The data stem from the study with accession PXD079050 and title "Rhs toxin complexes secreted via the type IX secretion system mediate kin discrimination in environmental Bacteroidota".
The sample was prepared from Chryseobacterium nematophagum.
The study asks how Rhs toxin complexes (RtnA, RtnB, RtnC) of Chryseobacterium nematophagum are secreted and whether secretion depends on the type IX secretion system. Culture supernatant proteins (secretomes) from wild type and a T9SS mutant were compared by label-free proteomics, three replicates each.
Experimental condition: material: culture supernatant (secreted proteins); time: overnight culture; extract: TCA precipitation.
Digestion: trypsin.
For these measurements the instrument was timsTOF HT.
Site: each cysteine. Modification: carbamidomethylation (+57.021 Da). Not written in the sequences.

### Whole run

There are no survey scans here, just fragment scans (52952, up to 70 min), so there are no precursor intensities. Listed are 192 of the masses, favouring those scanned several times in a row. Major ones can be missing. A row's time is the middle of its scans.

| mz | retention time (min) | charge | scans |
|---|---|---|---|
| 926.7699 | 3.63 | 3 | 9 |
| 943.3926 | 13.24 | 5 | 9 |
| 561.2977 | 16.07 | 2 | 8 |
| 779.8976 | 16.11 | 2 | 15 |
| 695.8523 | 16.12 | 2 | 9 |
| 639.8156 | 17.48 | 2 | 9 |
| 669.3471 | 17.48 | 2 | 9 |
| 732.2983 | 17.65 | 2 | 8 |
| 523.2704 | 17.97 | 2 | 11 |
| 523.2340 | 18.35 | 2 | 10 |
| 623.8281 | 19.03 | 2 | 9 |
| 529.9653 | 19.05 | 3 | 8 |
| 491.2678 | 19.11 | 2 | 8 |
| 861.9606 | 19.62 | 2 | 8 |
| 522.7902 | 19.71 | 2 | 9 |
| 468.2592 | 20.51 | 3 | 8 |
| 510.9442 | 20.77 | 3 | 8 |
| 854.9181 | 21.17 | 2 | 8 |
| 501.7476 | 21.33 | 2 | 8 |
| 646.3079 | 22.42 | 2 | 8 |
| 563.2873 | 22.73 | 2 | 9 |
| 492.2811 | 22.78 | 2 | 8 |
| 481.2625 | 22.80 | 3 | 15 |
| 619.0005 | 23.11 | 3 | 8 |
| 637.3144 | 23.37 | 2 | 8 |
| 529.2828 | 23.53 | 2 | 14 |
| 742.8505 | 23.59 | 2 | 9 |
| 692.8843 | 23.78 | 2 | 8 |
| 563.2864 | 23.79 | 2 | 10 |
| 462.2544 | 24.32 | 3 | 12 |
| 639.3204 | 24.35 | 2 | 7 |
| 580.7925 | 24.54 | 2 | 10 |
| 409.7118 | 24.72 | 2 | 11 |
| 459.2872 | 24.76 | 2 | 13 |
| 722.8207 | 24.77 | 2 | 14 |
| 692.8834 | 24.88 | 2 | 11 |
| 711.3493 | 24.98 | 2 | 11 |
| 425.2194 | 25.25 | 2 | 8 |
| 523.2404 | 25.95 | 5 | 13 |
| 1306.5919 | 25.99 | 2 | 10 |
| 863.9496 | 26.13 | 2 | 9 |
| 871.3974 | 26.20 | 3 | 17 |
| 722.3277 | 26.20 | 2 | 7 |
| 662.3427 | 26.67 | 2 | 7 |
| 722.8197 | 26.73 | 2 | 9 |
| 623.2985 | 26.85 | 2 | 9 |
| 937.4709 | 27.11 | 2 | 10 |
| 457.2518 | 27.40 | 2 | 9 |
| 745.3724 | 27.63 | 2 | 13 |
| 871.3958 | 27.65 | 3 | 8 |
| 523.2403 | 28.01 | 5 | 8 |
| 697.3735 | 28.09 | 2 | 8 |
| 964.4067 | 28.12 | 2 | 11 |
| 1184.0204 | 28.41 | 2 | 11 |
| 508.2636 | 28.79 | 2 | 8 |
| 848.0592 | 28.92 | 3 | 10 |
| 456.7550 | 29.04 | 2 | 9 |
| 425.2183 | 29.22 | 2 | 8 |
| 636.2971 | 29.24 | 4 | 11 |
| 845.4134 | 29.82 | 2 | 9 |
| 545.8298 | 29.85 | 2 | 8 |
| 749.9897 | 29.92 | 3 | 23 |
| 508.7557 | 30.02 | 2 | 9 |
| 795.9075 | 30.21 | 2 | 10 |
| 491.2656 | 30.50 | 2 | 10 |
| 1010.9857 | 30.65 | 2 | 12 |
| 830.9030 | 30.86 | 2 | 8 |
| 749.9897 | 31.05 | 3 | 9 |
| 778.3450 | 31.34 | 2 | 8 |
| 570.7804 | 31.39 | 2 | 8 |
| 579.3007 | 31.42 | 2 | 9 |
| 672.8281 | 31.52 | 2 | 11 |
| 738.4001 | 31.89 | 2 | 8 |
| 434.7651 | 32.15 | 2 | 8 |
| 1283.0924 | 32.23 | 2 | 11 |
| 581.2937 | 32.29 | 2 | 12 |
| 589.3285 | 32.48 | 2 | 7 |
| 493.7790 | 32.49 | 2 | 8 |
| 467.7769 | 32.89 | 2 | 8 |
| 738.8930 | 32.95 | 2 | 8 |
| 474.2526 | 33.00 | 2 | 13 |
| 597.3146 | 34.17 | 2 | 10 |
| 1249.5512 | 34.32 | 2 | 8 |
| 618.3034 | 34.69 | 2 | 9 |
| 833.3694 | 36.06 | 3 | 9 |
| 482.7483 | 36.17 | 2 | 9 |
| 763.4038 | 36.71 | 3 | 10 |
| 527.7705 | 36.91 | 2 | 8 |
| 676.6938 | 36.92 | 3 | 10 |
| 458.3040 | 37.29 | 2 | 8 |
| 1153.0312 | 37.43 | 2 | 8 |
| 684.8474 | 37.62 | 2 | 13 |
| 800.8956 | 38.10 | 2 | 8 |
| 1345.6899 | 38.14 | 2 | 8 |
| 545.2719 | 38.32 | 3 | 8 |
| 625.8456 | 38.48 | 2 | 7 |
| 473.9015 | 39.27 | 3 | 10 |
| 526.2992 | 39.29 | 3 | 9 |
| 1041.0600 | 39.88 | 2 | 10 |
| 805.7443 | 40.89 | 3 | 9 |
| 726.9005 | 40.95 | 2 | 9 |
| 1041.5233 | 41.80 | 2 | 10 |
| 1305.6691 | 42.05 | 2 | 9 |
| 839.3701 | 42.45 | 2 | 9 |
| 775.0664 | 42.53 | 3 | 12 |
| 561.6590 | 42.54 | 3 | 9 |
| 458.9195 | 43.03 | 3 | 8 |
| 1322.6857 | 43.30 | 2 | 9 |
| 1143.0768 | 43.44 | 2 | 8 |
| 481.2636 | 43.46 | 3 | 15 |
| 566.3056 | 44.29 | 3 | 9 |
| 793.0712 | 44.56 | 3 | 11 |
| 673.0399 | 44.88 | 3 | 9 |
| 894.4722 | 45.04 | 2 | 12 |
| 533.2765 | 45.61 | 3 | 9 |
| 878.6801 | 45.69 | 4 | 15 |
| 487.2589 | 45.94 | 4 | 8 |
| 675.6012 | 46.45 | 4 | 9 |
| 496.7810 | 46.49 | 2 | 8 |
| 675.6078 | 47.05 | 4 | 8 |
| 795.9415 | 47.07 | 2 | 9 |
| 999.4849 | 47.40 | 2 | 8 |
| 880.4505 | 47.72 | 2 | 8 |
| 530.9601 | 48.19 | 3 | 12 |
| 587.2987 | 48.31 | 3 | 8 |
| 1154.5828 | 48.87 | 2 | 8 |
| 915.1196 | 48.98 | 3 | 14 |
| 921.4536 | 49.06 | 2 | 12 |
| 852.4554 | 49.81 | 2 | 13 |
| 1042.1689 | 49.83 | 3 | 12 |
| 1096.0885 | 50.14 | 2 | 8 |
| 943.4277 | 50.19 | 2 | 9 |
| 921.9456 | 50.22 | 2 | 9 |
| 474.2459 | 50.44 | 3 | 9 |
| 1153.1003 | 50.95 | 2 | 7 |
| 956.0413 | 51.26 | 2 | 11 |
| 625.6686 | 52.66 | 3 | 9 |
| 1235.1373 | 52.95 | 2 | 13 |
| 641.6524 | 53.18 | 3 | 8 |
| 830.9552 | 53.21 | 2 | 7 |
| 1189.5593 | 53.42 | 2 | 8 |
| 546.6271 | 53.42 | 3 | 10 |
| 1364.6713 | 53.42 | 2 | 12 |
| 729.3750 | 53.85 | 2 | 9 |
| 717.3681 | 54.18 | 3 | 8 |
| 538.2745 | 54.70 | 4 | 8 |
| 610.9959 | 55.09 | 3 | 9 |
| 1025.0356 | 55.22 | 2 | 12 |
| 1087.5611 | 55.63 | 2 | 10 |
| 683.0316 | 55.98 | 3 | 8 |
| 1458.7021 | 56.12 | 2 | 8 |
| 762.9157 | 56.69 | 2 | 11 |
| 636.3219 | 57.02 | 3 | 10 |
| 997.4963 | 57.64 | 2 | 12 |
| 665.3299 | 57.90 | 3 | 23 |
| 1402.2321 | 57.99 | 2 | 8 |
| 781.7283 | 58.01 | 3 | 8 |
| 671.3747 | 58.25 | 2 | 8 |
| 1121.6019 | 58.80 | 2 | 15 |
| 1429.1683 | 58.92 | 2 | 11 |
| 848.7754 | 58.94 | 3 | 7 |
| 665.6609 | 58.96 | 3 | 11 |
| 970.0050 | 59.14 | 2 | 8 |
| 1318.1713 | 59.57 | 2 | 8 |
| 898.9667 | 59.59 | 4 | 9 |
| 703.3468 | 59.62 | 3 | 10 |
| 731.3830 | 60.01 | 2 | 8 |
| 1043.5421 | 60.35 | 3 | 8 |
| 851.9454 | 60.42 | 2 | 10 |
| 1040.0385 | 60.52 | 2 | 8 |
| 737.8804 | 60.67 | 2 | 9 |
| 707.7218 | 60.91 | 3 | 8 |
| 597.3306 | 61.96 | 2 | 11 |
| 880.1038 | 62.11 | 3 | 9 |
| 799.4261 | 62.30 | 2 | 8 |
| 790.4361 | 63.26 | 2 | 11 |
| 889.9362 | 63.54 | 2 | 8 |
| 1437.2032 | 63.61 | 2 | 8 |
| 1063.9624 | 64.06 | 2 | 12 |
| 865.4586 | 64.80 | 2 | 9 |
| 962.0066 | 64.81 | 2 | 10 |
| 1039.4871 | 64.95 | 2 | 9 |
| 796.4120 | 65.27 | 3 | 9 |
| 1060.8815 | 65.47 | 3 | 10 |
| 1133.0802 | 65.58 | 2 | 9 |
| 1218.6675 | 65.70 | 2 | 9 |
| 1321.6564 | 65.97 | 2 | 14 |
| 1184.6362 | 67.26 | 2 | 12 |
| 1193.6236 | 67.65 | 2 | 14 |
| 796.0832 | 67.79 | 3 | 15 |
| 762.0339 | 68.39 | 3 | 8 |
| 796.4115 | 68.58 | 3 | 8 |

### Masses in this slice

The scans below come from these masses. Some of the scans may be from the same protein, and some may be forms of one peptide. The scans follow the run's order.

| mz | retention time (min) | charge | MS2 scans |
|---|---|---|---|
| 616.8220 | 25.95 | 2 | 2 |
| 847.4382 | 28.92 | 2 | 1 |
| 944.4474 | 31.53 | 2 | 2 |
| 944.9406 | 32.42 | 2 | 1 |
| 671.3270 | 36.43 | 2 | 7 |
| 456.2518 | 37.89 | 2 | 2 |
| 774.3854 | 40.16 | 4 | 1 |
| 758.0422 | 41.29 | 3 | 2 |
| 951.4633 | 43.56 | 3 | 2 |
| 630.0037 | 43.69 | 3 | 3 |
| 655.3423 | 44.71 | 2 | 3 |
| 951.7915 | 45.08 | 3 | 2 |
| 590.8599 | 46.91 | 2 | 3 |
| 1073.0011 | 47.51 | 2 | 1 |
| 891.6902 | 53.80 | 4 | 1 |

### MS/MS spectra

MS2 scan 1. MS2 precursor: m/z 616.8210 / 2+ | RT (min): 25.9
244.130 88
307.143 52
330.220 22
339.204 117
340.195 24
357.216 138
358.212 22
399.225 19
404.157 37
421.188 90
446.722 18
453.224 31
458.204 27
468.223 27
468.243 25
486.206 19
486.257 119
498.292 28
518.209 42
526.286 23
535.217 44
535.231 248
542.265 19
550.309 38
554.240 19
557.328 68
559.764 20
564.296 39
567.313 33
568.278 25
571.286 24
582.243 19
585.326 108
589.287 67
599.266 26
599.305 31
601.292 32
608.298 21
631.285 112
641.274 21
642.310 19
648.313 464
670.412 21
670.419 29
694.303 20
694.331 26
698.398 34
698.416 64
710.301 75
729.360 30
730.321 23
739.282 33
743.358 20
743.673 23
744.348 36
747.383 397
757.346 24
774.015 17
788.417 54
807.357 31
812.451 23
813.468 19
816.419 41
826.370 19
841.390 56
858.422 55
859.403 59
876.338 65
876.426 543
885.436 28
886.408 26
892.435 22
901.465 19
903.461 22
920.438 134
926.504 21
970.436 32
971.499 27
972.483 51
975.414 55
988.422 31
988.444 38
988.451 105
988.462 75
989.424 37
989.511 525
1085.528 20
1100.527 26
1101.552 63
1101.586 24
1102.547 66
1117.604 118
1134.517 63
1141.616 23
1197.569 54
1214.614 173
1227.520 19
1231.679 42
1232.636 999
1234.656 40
What it could be:
1. DKLEVLNNCK (confident, 99%)
Annotation: 307.14 y2; 421.19 y3; 535.23 y4; 648.31 y5; 747.38 y6; 876.43 y7; 989.51 y8; 1117.60 y9; 244.13 b2; 357.22 b3; 486.26 b4; 585.33 b5; 698.42 b6; 812.45 b7; 926.50 b8; 404.16 y3-NH3; 518.21 y4-NH3; 631.29 y5-NH3; 858.42 y7-H2O; 859.40 y7-NH3; 971.50 y8-H2O; 972.48 y8-NH3; 339.20 b3-H2O; 468.24 b4-H2O; 567.31 b5-H2O; 557.33 a5; 670.41 a6; 1232.64 p
Apparently also in the isolation window: MIGDNIHNYR [z=2] - 589.29 y4; 816.42 y6; 988.46 y8; 1101.55 y9

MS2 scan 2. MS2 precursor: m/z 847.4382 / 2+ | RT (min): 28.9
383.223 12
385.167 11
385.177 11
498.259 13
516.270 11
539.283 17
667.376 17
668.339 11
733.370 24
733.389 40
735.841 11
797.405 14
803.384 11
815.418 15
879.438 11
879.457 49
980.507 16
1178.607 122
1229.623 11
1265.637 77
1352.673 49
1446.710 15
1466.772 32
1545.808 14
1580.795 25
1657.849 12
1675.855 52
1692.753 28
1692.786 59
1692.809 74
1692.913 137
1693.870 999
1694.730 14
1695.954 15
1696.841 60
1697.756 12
What it could be:
1. LDISSPTTPDKYQTK (confident, 99%)
Annotation: 539.28 y4; 667.38 y5; 879.46 y7; 980.51 y8; 1178.61 y10; 1265.64 y11; 1352.67 y12; 733.39 y13^2; 1580.80 y14; 516.27 b5; 815.42 b8; 1446.71 b13; 498.26 b5-H2O; 797.41 b8-H2O; 1693.87 p

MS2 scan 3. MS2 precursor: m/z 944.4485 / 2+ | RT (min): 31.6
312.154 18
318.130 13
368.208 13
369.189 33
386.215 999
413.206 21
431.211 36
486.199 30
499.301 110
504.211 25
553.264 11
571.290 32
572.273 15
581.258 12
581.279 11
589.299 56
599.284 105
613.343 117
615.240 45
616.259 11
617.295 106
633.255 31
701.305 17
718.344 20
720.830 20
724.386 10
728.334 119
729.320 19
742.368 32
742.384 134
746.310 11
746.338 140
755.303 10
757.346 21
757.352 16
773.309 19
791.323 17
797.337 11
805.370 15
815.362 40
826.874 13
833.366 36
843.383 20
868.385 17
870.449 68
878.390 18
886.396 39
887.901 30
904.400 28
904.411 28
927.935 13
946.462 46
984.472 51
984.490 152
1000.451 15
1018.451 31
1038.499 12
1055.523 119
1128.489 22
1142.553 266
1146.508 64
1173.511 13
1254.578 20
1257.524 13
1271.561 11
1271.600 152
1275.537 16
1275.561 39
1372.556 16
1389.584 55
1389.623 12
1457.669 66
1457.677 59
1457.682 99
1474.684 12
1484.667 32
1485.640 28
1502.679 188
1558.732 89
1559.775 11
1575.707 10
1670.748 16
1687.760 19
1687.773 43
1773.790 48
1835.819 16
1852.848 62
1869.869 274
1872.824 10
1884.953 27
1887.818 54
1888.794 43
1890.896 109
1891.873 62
What it could be:
1. ISETWESANQENIPNR (confident, 99%)
Annotation: 386.22 y3; 499.30 y4; 613.34 y5; 742.38 y6; 870.45 y7; 984.49 y8; 1055.52 y9; 1142.55 y10; 1271.60 y11; 1457.68 y12; 1558.73 y13; 1687.77 y14; 887.90 y15^2; 431.21 b4; 617.30 b5; 746.34 b6; 833.37 b7; 904.40 b8; 1018.45 b9; 1146.51 b10; 1275.56 b11; 1389.58 b12; 1502.68 b13; 369.19 y3-NH3; 1038.50 y9-NH3; 1254.58 y11-NH3; 720.83 y12-NH3^2; 1670.75 y14-NH3; 312.15 b3-H2O; 413.21 b4-H2O; 599.28 b5-H2O; 728.33 b6-H2O; 815.36 b7-H2O; 886.40 b8-H2O; 1000.45 b9-H2O; 1128.49 b10-H2O; 1257.52 b11-H2O; 1372.56 b12-NH3; 1484.67 b13-H2O; 1485.64 b13-NH3; 589.30 a5; 718.34 a6; 805.37 a7; 1474.68 a13; 318.13 int SET; 486.20 int NQEN; 504.21 int SETW

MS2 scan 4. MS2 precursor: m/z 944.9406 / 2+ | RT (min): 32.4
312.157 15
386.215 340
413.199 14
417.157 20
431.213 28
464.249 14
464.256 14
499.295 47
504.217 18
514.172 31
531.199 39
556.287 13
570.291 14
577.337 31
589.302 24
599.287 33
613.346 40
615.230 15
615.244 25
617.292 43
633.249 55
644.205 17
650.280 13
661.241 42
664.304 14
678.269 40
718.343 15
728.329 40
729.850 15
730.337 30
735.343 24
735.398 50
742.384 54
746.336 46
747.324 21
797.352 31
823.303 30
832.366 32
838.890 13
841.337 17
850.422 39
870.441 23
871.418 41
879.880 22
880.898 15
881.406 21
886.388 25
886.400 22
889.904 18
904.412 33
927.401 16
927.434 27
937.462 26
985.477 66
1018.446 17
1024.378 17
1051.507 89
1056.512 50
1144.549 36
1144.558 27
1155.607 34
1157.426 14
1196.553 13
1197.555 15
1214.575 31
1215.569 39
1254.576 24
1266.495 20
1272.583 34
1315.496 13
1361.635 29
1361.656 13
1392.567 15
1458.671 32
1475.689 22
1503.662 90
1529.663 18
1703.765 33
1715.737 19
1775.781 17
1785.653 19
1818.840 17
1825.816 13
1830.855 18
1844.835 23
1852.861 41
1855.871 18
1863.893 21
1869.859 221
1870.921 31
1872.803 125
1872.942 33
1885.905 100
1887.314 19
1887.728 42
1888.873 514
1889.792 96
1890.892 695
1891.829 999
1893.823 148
Compared with scan 3, this peptide measures about 0.98 Da heavier. Recurring here: scan 3's b5, b6, b8, b9, y3, y4, y5 and y6. Shifted by that mass: that scan's b13 to 1503.66, y7 to 871.42, y8 to 985.48, y9 to 1056.51, y11 to 1272.58.
What it could be:
1. ISETWESANQ(+0.98)ENIPNR (probable, 95%)
Annotation: 386.22 y3; 499.30 y4; 613.35 y5; 742.38 y6; 871.42 y7; 985.48 y8; 1056.51 y9; 1272.58 y11; 1458.67 y12; 1775.78 y15; 431.21 b4; 617.29 b5; 746.34 b6; 904.41 b8; 1018.45 b9; 1503.66 b13; 1254.58 y11-H2O; 879.88 y15-NH3^2; 312.16 b3-H2O; 413.20 b4-H2O; 599.29 b5-H2O; 728.33 b6-H2O; 886.40 b8-H2O; 589.30 a5; 718.34 a6; 1888.87 p

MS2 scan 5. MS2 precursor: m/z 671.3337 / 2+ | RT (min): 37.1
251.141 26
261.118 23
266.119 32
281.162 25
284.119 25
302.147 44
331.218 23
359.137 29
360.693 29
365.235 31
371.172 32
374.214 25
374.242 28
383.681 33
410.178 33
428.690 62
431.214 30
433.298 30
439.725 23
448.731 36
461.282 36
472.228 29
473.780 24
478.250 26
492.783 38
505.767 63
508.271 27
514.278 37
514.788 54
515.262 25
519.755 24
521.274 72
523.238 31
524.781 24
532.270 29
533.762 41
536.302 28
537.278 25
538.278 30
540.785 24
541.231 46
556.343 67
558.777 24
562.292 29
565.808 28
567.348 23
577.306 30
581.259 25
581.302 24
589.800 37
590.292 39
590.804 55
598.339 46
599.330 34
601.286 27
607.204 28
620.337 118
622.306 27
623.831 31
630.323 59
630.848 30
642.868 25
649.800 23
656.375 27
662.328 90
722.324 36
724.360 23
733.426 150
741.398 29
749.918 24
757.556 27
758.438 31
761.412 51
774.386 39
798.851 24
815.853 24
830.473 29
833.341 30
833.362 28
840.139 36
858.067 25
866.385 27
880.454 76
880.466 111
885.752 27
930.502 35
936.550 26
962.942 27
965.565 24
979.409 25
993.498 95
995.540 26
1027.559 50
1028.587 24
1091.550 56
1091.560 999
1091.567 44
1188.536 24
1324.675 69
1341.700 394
What it could be:
1. YSPNM(+15.99)IVM(+15.99)NLK (confident, 99%)
Annotation: 374.24 y3; 521.27 y4; 620.34 y5; 733.43 y6; 880.47 y7; 1091.56 y9; 589.80 y10^2; 722.32 b6; 556.34 y5-CH4SO; 1027.56 y9-CH4SO; 662.33 p-H2O^2; 359.14 int PNM(+15.99)

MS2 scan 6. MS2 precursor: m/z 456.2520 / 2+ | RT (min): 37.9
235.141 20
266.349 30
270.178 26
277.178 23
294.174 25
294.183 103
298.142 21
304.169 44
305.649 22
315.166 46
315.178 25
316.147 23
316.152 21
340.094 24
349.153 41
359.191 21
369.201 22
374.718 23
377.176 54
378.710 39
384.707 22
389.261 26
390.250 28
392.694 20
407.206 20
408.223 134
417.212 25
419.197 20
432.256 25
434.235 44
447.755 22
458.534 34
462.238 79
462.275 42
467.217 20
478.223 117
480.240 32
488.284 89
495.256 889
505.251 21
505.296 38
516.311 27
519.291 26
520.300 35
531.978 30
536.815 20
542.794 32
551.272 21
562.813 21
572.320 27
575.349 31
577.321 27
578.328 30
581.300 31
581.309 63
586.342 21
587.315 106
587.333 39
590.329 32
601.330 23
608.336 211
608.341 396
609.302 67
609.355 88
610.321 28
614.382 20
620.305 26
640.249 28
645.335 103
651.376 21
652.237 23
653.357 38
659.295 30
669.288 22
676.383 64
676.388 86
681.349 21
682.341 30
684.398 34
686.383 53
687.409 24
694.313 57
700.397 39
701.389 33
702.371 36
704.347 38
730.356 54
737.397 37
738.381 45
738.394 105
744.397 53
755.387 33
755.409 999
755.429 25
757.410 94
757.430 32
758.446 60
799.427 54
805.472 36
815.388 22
What it could be:
1. GVFISNFK (confident, 99%)
Annotation: 294.18 y2; 408.22 y3; 495.26 y4; 608.34 y5; 755.41 y6; 304.17 b3; 590.33 y5-H2O; 737.40 y6-H2O; 738.38 y6-NH3; 369.20 y6-H2O^2; 315.17 int ISN; 349.15 int SNF; 462.24 int FISN

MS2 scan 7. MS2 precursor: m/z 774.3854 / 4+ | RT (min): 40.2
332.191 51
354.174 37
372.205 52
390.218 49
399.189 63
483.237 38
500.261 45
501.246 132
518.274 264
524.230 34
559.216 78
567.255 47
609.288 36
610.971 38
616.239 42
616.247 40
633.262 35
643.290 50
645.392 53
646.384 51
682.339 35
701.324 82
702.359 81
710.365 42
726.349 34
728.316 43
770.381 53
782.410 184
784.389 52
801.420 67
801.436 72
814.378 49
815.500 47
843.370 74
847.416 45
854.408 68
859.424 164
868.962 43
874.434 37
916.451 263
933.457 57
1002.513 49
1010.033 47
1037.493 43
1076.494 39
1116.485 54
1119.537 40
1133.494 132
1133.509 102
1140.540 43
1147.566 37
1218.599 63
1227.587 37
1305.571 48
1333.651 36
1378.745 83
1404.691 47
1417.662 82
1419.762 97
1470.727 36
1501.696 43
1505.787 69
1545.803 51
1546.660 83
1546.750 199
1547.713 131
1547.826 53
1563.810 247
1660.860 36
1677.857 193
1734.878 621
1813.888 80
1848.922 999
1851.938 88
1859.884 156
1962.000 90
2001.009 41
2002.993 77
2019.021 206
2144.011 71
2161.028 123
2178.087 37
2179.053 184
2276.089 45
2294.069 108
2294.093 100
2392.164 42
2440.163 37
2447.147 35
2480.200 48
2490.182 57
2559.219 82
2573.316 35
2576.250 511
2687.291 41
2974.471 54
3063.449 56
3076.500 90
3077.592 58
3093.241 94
What it could be:
1. NKFQPSVDCGINGNGSGFREDAVTVLNAK (confident, 99%)
Annotation: 332.19 y3; 645.39 y6; 815.50 y8; 1419.76 y13; 1563.81 y15; 782.41 y15^2; 1677.86 y16; 1734.88 y17; 1848.92 y18; 1962.00 y19; 2019.02 y20; 1010.03 y20^2; 2179.05 y21; 2294.09 y22; 1147.57 y22^2; 2480.20 y24; 390.22 b3; 518.27 b4; 702.36 b6; 801.42 b7; 916.45 b8; 1076.49 b9; 1133.51 b10; 567.26 b10^2; 1417.66 b13; 1545.80 y15-H2O; 1660.86 y16-NH3; 859.42 y17-NH3^2; 2001.01 y20-H2O; 2161.03 y21-H2O; 2276.09 y22-H2O; 2559.22 y25-H2O; 2687.29 y26-H2O; 372.21 b3-H2O; 500.26 b4-H2O; 501.25 b4-NH3; 784.39 b7-NH3; 1116.49 b10-NH3; 399.19 int PSVD; 559.22 int PSVDC; 616.24 int PSVDCG

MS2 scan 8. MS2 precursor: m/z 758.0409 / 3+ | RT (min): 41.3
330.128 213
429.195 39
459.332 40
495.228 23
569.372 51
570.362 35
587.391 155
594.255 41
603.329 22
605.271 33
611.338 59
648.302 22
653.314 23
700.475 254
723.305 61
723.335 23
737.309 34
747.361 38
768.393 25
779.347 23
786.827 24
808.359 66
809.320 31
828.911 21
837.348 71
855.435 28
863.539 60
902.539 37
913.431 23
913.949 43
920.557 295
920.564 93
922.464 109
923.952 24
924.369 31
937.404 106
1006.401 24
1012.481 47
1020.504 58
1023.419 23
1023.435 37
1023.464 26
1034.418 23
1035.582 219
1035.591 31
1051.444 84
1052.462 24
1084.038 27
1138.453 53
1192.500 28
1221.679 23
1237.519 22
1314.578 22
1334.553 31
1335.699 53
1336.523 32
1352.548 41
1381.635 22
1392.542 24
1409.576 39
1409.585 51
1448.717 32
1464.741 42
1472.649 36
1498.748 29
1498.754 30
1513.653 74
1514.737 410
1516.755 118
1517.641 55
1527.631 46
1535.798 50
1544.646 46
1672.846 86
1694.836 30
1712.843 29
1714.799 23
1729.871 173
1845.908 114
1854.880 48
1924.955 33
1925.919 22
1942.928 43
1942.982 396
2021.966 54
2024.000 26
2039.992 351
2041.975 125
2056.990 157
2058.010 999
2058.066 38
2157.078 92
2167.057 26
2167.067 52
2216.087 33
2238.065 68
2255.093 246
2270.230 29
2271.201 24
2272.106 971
What it could be:
1. DVDVNGHAENWDGYLQAIKK (confident, 99%)
Annotation: 459.33 y4; 587.39 y5; 700.48 y6; 863.54 y7; 920.56 y8; 1035.58 y9; 1221.68 y10; 611.34 y10^2; 1335.70 y11; 1464.74 y12; 1535.80 y13; 768.39 y13^2; 1672.85 y14; 1729.87 y15; 922.46 y16^2; 1942.98 y17; 2058.01 y18; 2157.08 y19; 330.13 b3; 429.20 b4; 737.31 b7; 808.36 b8; 937.40 b9; 1051.44 b10; 1237.52 b11; 1352.55 b12; 1409.58 b13; 786.83 b14^2; 570.36 y5-NH3; 1712.84 y15-NH3; 913.95 y16-NH3^2; 1924.96 y17-H2O; 1925.92 y17-NH3; 2039.99 y18-H2O; 1020.50 y18-H2O^2; 1034.42 b10-NH3; 1334.55 b12-H2O; 1392.54 b13-NH3; 2272.11 p

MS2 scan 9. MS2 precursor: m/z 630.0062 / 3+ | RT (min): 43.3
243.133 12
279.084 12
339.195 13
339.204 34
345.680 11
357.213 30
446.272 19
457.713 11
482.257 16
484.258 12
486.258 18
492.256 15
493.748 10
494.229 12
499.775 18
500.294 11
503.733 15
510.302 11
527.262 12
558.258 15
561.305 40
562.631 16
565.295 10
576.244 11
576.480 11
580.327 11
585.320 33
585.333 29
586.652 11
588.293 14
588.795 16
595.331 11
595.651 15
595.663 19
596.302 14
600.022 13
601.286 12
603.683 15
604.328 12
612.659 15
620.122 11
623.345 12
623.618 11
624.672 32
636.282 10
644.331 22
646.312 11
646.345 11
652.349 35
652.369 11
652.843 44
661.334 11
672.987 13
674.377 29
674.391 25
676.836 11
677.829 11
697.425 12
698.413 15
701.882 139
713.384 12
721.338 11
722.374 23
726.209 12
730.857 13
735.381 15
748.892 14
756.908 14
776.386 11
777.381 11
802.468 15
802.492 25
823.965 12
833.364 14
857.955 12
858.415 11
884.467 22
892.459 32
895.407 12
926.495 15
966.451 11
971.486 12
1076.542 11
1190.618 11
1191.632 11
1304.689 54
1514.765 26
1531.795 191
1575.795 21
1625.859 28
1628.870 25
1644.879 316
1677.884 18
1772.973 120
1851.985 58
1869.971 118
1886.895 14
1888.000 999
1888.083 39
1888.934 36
Relative to scan 1, the neutral mass is about 655.37 Da heavier. Shared peaks include that scan's b3, b4, b5, b6 and b8. Moved by the same mass: scan 1's y3 to 1076.54 (y8 here), y4 to 1190.62 (y9 here), y7 to 1531.80 (y12 here), y8 to 1644.88 (y13 here), y9 to 1772.97 (y14 here).
What it could be:
1. DKLEVLNNCKLDLWK (confident, 99%)
Annotation: 446.27 y3; 561.31 y4; 674.39 y5; 802.49 y6; 1076.54 y8; 1190.62 y9; 652.35 y10^2; 701.88 y11^2; 1531.80 y12; 1644.88 y13; 1772.97 y14; 357.21 b3; 486.26 b4; 585.32 b5; 698.41 b6; 926.50 b8; 1514.77 y12-NH3; 339.20 b3-H2O; 1888.00 p

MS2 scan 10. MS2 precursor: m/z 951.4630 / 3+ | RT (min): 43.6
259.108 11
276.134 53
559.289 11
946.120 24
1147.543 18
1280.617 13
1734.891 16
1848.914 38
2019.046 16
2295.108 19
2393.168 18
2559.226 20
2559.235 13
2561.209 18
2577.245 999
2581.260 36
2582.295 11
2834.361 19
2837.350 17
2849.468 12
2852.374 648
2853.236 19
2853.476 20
Against scan 7, the neutral mass is about 242.15 Da lighter. The peaks in common include that scan's y17, y18, y20 and y22^2. Moved by the same mass: that scan's b4 to 276.13 (b2 here), b7 to 559.29 (b5 here).
What it could be:
1. FQPSVDCGINGNGSGFREDAVTVLNAK (possible, 60%)
Annotation: 1734.89 y17; 1848.91 y18; 2019.05 y20; 1147.54 y22^2; 2393.17 y23; 2577.25 y25; 276.13 b2; 559.29 b5; 2559.23 y25-H2O; 1280.62 y25-NH3^2; 259.11 b2-NH3; 2852.37 p

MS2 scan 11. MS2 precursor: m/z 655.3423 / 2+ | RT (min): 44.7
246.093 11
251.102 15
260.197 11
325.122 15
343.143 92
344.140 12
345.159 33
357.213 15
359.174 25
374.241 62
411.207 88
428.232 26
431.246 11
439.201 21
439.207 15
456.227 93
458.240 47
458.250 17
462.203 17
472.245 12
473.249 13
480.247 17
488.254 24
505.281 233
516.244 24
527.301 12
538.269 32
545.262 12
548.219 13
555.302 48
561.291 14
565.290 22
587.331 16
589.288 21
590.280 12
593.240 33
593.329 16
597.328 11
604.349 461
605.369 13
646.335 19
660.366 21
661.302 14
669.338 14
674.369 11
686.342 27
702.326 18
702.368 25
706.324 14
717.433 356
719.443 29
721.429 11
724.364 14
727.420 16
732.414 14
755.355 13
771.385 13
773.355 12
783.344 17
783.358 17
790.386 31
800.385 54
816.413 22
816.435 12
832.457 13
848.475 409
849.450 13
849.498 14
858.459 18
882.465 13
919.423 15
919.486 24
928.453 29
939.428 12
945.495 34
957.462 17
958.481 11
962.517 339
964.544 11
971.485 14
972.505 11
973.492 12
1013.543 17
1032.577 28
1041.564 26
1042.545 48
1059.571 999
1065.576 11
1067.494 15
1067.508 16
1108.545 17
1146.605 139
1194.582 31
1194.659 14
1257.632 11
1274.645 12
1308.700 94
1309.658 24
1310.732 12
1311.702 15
Against scan 5, the neutral mass is about 31.98 Da lighter. Shared peaks include scan 5's y3. Moved by the same mass: scan 5's y7 to 848.48, y9 to 1059.57.
What it could be:
1. YSPNMIVMNLK (confident, 99%)
Annotation: 260.20 y2; 374.24 y3; 505.28 y4; 604.35 y5; 717.43 y6; 848.48 y7; 962.52 y8; 1059.57 y9; 1146.61 y10; 251.10 b2; 462.20 b4; 593.24 b5; 706.32 b6; 357.21 y3-NH3; 488.25 y4-NH3; 945.50 y8-NH3; 473.25 y8-NH3^2; 1042.55 y9-NH3; 565.29 y10-NH3^2; 646.34 p-H2O^2; 1309.66 p; 246.09 int NM; 343.14 int PNM; 345.16 int VMN; 359.17 int NMI; 456.23 int PNMI; 686.34 int PNMIVM
Apparently also in the isolation window: FMLSTAVSAVER [z=2] - 660.37 y6; 832.46 y8; 919.49 y9; 1032.58 y10

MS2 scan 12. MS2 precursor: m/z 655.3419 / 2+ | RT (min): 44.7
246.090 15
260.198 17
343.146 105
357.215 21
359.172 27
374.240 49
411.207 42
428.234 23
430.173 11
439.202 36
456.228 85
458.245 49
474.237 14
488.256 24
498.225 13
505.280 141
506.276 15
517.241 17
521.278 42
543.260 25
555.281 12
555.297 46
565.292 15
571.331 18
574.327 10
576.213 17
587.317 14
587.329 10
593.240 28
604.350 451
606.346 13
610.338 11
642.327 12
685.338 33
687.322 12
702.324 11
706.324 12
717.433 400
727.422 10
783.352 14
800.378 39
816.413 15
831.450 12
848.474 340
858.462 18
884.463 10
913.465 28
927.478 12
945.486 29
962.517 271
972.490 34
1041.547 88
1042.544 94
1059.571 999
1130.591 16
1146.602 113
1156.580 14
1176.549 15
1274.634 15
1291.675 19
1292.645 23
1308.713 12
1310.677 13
Same precursor as scan 11 and at about the same time. The peaks in common include scan 11's y3, y4, y5, y6, y7, y8, y9 and y10.
What it could be:
1. YSPNMIVMNLK (confident, 99%)
Annotation: 260.20 y2; 374.24 y3; 505.28 y4; 604.35 y5; 717.43 y6; 848.47 y7; 962.52 y8; 1059.57 y9; 1146.60 y10; 593.24 b5; 706.32 b6; 357.22 y3-NH3; 488.26 y4-NH3; 587.32 y5-NH3; 831.45 y7-NH3; 945.49 y8-NH3; 1042.54 y9-NH3; 565.29 y10-NH3^2; 576.21 b5-NH3; 246.09 int NM; 343.15 int PNM; 359.17 int NMI; 430.17 int SPNM; 456.23 int PNMI; 458.25 int NMIV; 555.30 int PNMIV

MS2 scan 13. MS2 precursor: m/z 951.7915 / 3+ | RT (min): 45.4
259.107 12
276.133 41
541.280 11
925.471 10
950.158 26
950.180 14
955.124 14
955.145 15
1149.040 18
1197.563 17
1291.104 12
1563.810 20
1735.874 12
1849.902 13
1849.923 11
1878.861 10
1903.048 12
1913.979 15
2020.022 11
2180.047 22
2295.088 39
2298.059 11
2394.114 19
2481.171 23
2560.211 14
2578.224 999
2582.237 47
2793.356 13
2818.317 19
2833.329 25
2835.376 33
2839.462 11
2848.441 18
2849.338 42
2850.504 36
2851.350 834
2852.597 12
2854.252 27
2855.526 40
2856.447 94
What it could be:
1. FQPSVDCGINGN(+0.98)GSGFREDAVTVLNAK (likely, 70%)
2. FQPSVDCGIN(+0.98)GNGSGFREDAVTVLNAK (unlikely, 15%)
These differ only in where the modification sits.
Annotation, assuming the first: 1563.81 y15; 1735.87 y17; 1849.90 y18; 925.47 y18^2; 2020.02 y20; 2180.05 y21; 2295.09 y22; 2394.11 y23; 1197.56 y23^2; 2481.17 y24; 2578.22 y25; 276.13 b2; 2560.21 y25-H2O; 259.11 b2-NH3; 541.28 b5-H2O

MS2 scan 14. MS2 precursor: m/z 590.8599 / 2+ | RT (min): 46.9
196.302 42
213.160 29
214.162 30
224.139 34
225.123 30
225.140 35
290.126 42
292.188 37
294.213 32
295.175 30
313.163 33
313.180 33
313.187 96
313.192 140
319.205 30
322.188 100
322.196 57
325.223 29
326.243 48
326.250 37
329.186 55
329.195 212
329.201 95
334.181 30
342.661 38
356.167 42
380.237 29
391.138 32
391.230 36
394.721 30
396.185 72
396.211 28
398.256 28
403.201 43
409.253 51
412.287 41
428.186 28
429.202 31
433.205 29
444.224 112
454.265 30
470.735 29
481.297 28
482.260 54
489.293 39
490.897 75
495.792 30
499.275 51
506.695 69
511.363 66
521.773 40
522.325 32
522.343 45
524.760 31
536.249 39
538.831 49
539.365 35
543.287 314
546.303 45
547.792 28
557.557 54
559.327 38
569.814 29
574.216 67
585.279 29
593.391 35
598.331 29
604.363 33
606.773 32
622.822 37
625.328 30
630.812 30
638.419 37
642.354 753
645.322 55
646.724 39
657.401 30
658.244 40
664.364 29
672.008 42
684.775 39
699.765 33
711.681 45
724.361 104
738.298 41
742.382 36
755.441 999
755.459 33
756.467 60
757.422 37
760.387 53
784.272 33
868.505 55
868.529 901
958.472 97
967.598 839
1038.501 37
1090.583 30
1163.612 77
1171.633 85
What it could be:
1. NVVLLVVDGPR (confident, 99%)
Annotation: 329.20 y3; 444.22 y4; 543.29 y5; 642.35 y6; 755.44 y7; 868.53 y8; 967.60 y9; 313.19 b3; 539.37 b5; 638.42 b6; 625.33 y6-NH3; 313.16 y6-NH3^2; 295.18 b3-H2O; 409.25 b4-NH3; 522.33 b5-NH3; 511.36 a5; 213.16 int VL; 326.24 int VLL

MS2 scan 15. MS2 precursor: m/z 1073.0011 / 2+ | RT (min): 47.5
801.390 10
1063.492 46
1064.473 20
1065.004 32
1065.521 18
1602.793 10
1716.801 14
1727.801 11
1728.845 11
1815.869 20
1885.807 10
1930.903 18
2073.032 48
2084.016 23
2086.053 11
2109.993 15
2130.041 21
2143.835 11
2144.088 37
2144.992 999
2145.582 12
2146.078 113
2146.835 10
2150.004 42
What it could be:
1. DVDVN(+0.98)GHAENWDGYLQAIK (likely, 75%)
Annotation: 801.39 y14^2; 1716.80 y15; 1815.87 y16; 1930.90 y17; 1885.81 b17; 2144.99 p

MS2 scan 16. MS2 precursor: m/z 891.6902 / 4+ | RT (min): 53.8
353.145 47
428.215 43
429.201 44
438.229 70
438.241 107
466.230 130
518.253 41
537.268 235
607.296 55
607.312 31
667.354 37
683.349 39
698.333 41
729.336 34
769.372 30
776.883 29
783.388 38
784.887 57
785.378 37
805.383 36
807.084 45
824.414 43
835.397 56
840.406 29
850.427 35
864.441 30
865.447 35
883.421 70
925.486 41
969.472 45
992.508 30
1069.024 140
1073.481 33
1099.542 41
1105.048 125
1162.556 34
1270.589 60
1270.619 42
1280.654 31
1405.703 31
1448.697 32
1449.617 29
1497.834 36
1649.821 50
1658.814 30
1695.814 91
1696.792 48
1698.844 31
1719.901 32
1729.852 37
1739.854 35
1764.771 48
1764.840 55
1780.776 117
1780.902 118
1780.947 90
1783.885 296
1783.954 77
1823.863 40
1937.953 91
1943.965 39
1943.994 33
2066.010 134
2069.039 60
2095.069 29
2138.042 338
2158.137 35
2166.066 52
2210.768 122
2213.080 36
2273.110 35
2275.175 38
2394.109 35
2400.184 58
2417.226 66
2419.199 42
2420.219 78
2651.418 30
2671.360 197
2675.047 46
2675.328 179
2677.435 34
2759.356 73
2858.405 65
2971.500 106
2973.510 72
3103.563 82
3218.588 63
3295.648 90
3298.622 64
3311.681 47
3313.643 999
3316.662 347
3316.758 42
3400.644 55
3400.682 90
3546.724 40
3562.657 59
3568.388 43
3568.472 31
What it could be: not identified

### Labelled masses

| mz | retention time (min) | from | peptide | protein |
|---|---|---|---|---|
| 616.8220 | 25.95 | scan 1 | DKLEVLNNCK | Sulfatase (A0A3M7LBF3) |
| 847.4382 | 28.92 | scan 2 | LDISSPTTPDKYQTK | Sulfatase (A0A3M7LBF3) |
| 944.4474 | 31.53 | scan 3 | ISETWESANQENIPNR | Sulfatase (A0A3M7LBF3) |
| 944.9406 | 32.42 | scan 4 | ISETWESANQ(+0.98)ENIPNR | Sulfatase (A0A3M7LBF3) |
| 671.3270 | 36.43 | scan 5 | YSPNM(+15.99)IVM(+15.99)NLK | Sulfatase (A0A3M7LBF3) |
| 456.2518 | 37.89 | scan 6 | GVFISNFK | Sulfatase (A0A3M7LBF3) |
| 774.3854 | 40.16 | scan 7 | NKFQPSVDCGINGNGSGFREDAVTVLNAK | Sulfatase (A0A3M7LBF3) |
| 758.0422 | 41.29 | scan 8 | DVDVNGHAENWDGYLQAIKK | Sulfatase (A0A3M7LBF3) |
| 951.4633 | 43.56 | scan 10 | FQPSVDCGINGNGSGFREDAVTVLNAK (uncertain) | Sulfatase (A0A3M7LBF3), if the peptide is right |
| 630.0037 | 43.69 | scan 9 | DKLEVLNNCKLDLWK | Sulfatase (A0A3M7LBF3) |
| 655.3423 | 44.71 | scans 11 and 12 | YSPNMIVMNLK | Sulfatase (A0A3M7LBF3) |
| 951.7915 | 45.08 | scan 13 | FQPSVDCGINGN(+0.98)GSGFREDAVTVLNAK (site uncertain) | Sulfatase (A0A3M7LBF3) |
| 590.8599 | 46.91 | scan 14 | NVVLLVVDGPR | Sulfatase (A0A3M7LBF3) |
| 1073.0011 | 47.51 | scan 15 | DVDVN(+0.98)GHAENWDGYLQAIK (uncertain) | Sulfatase (A0A3M7LBF3), if the peptide is right |
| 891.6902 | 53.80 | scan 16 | unassigned | - |

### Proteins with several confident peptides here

- Scans 1, 2, 3, 4, 5, 6, 7, 8, 9, 11, 12, 13 and 14: 10 peptides of Sulfatase (D1632_07005, A0A3M7LBF3). These scans cover residues 24-65, 72-79, 136-179 and 185-215 of its 319 residues. Scans 10 and 15 may belong here too.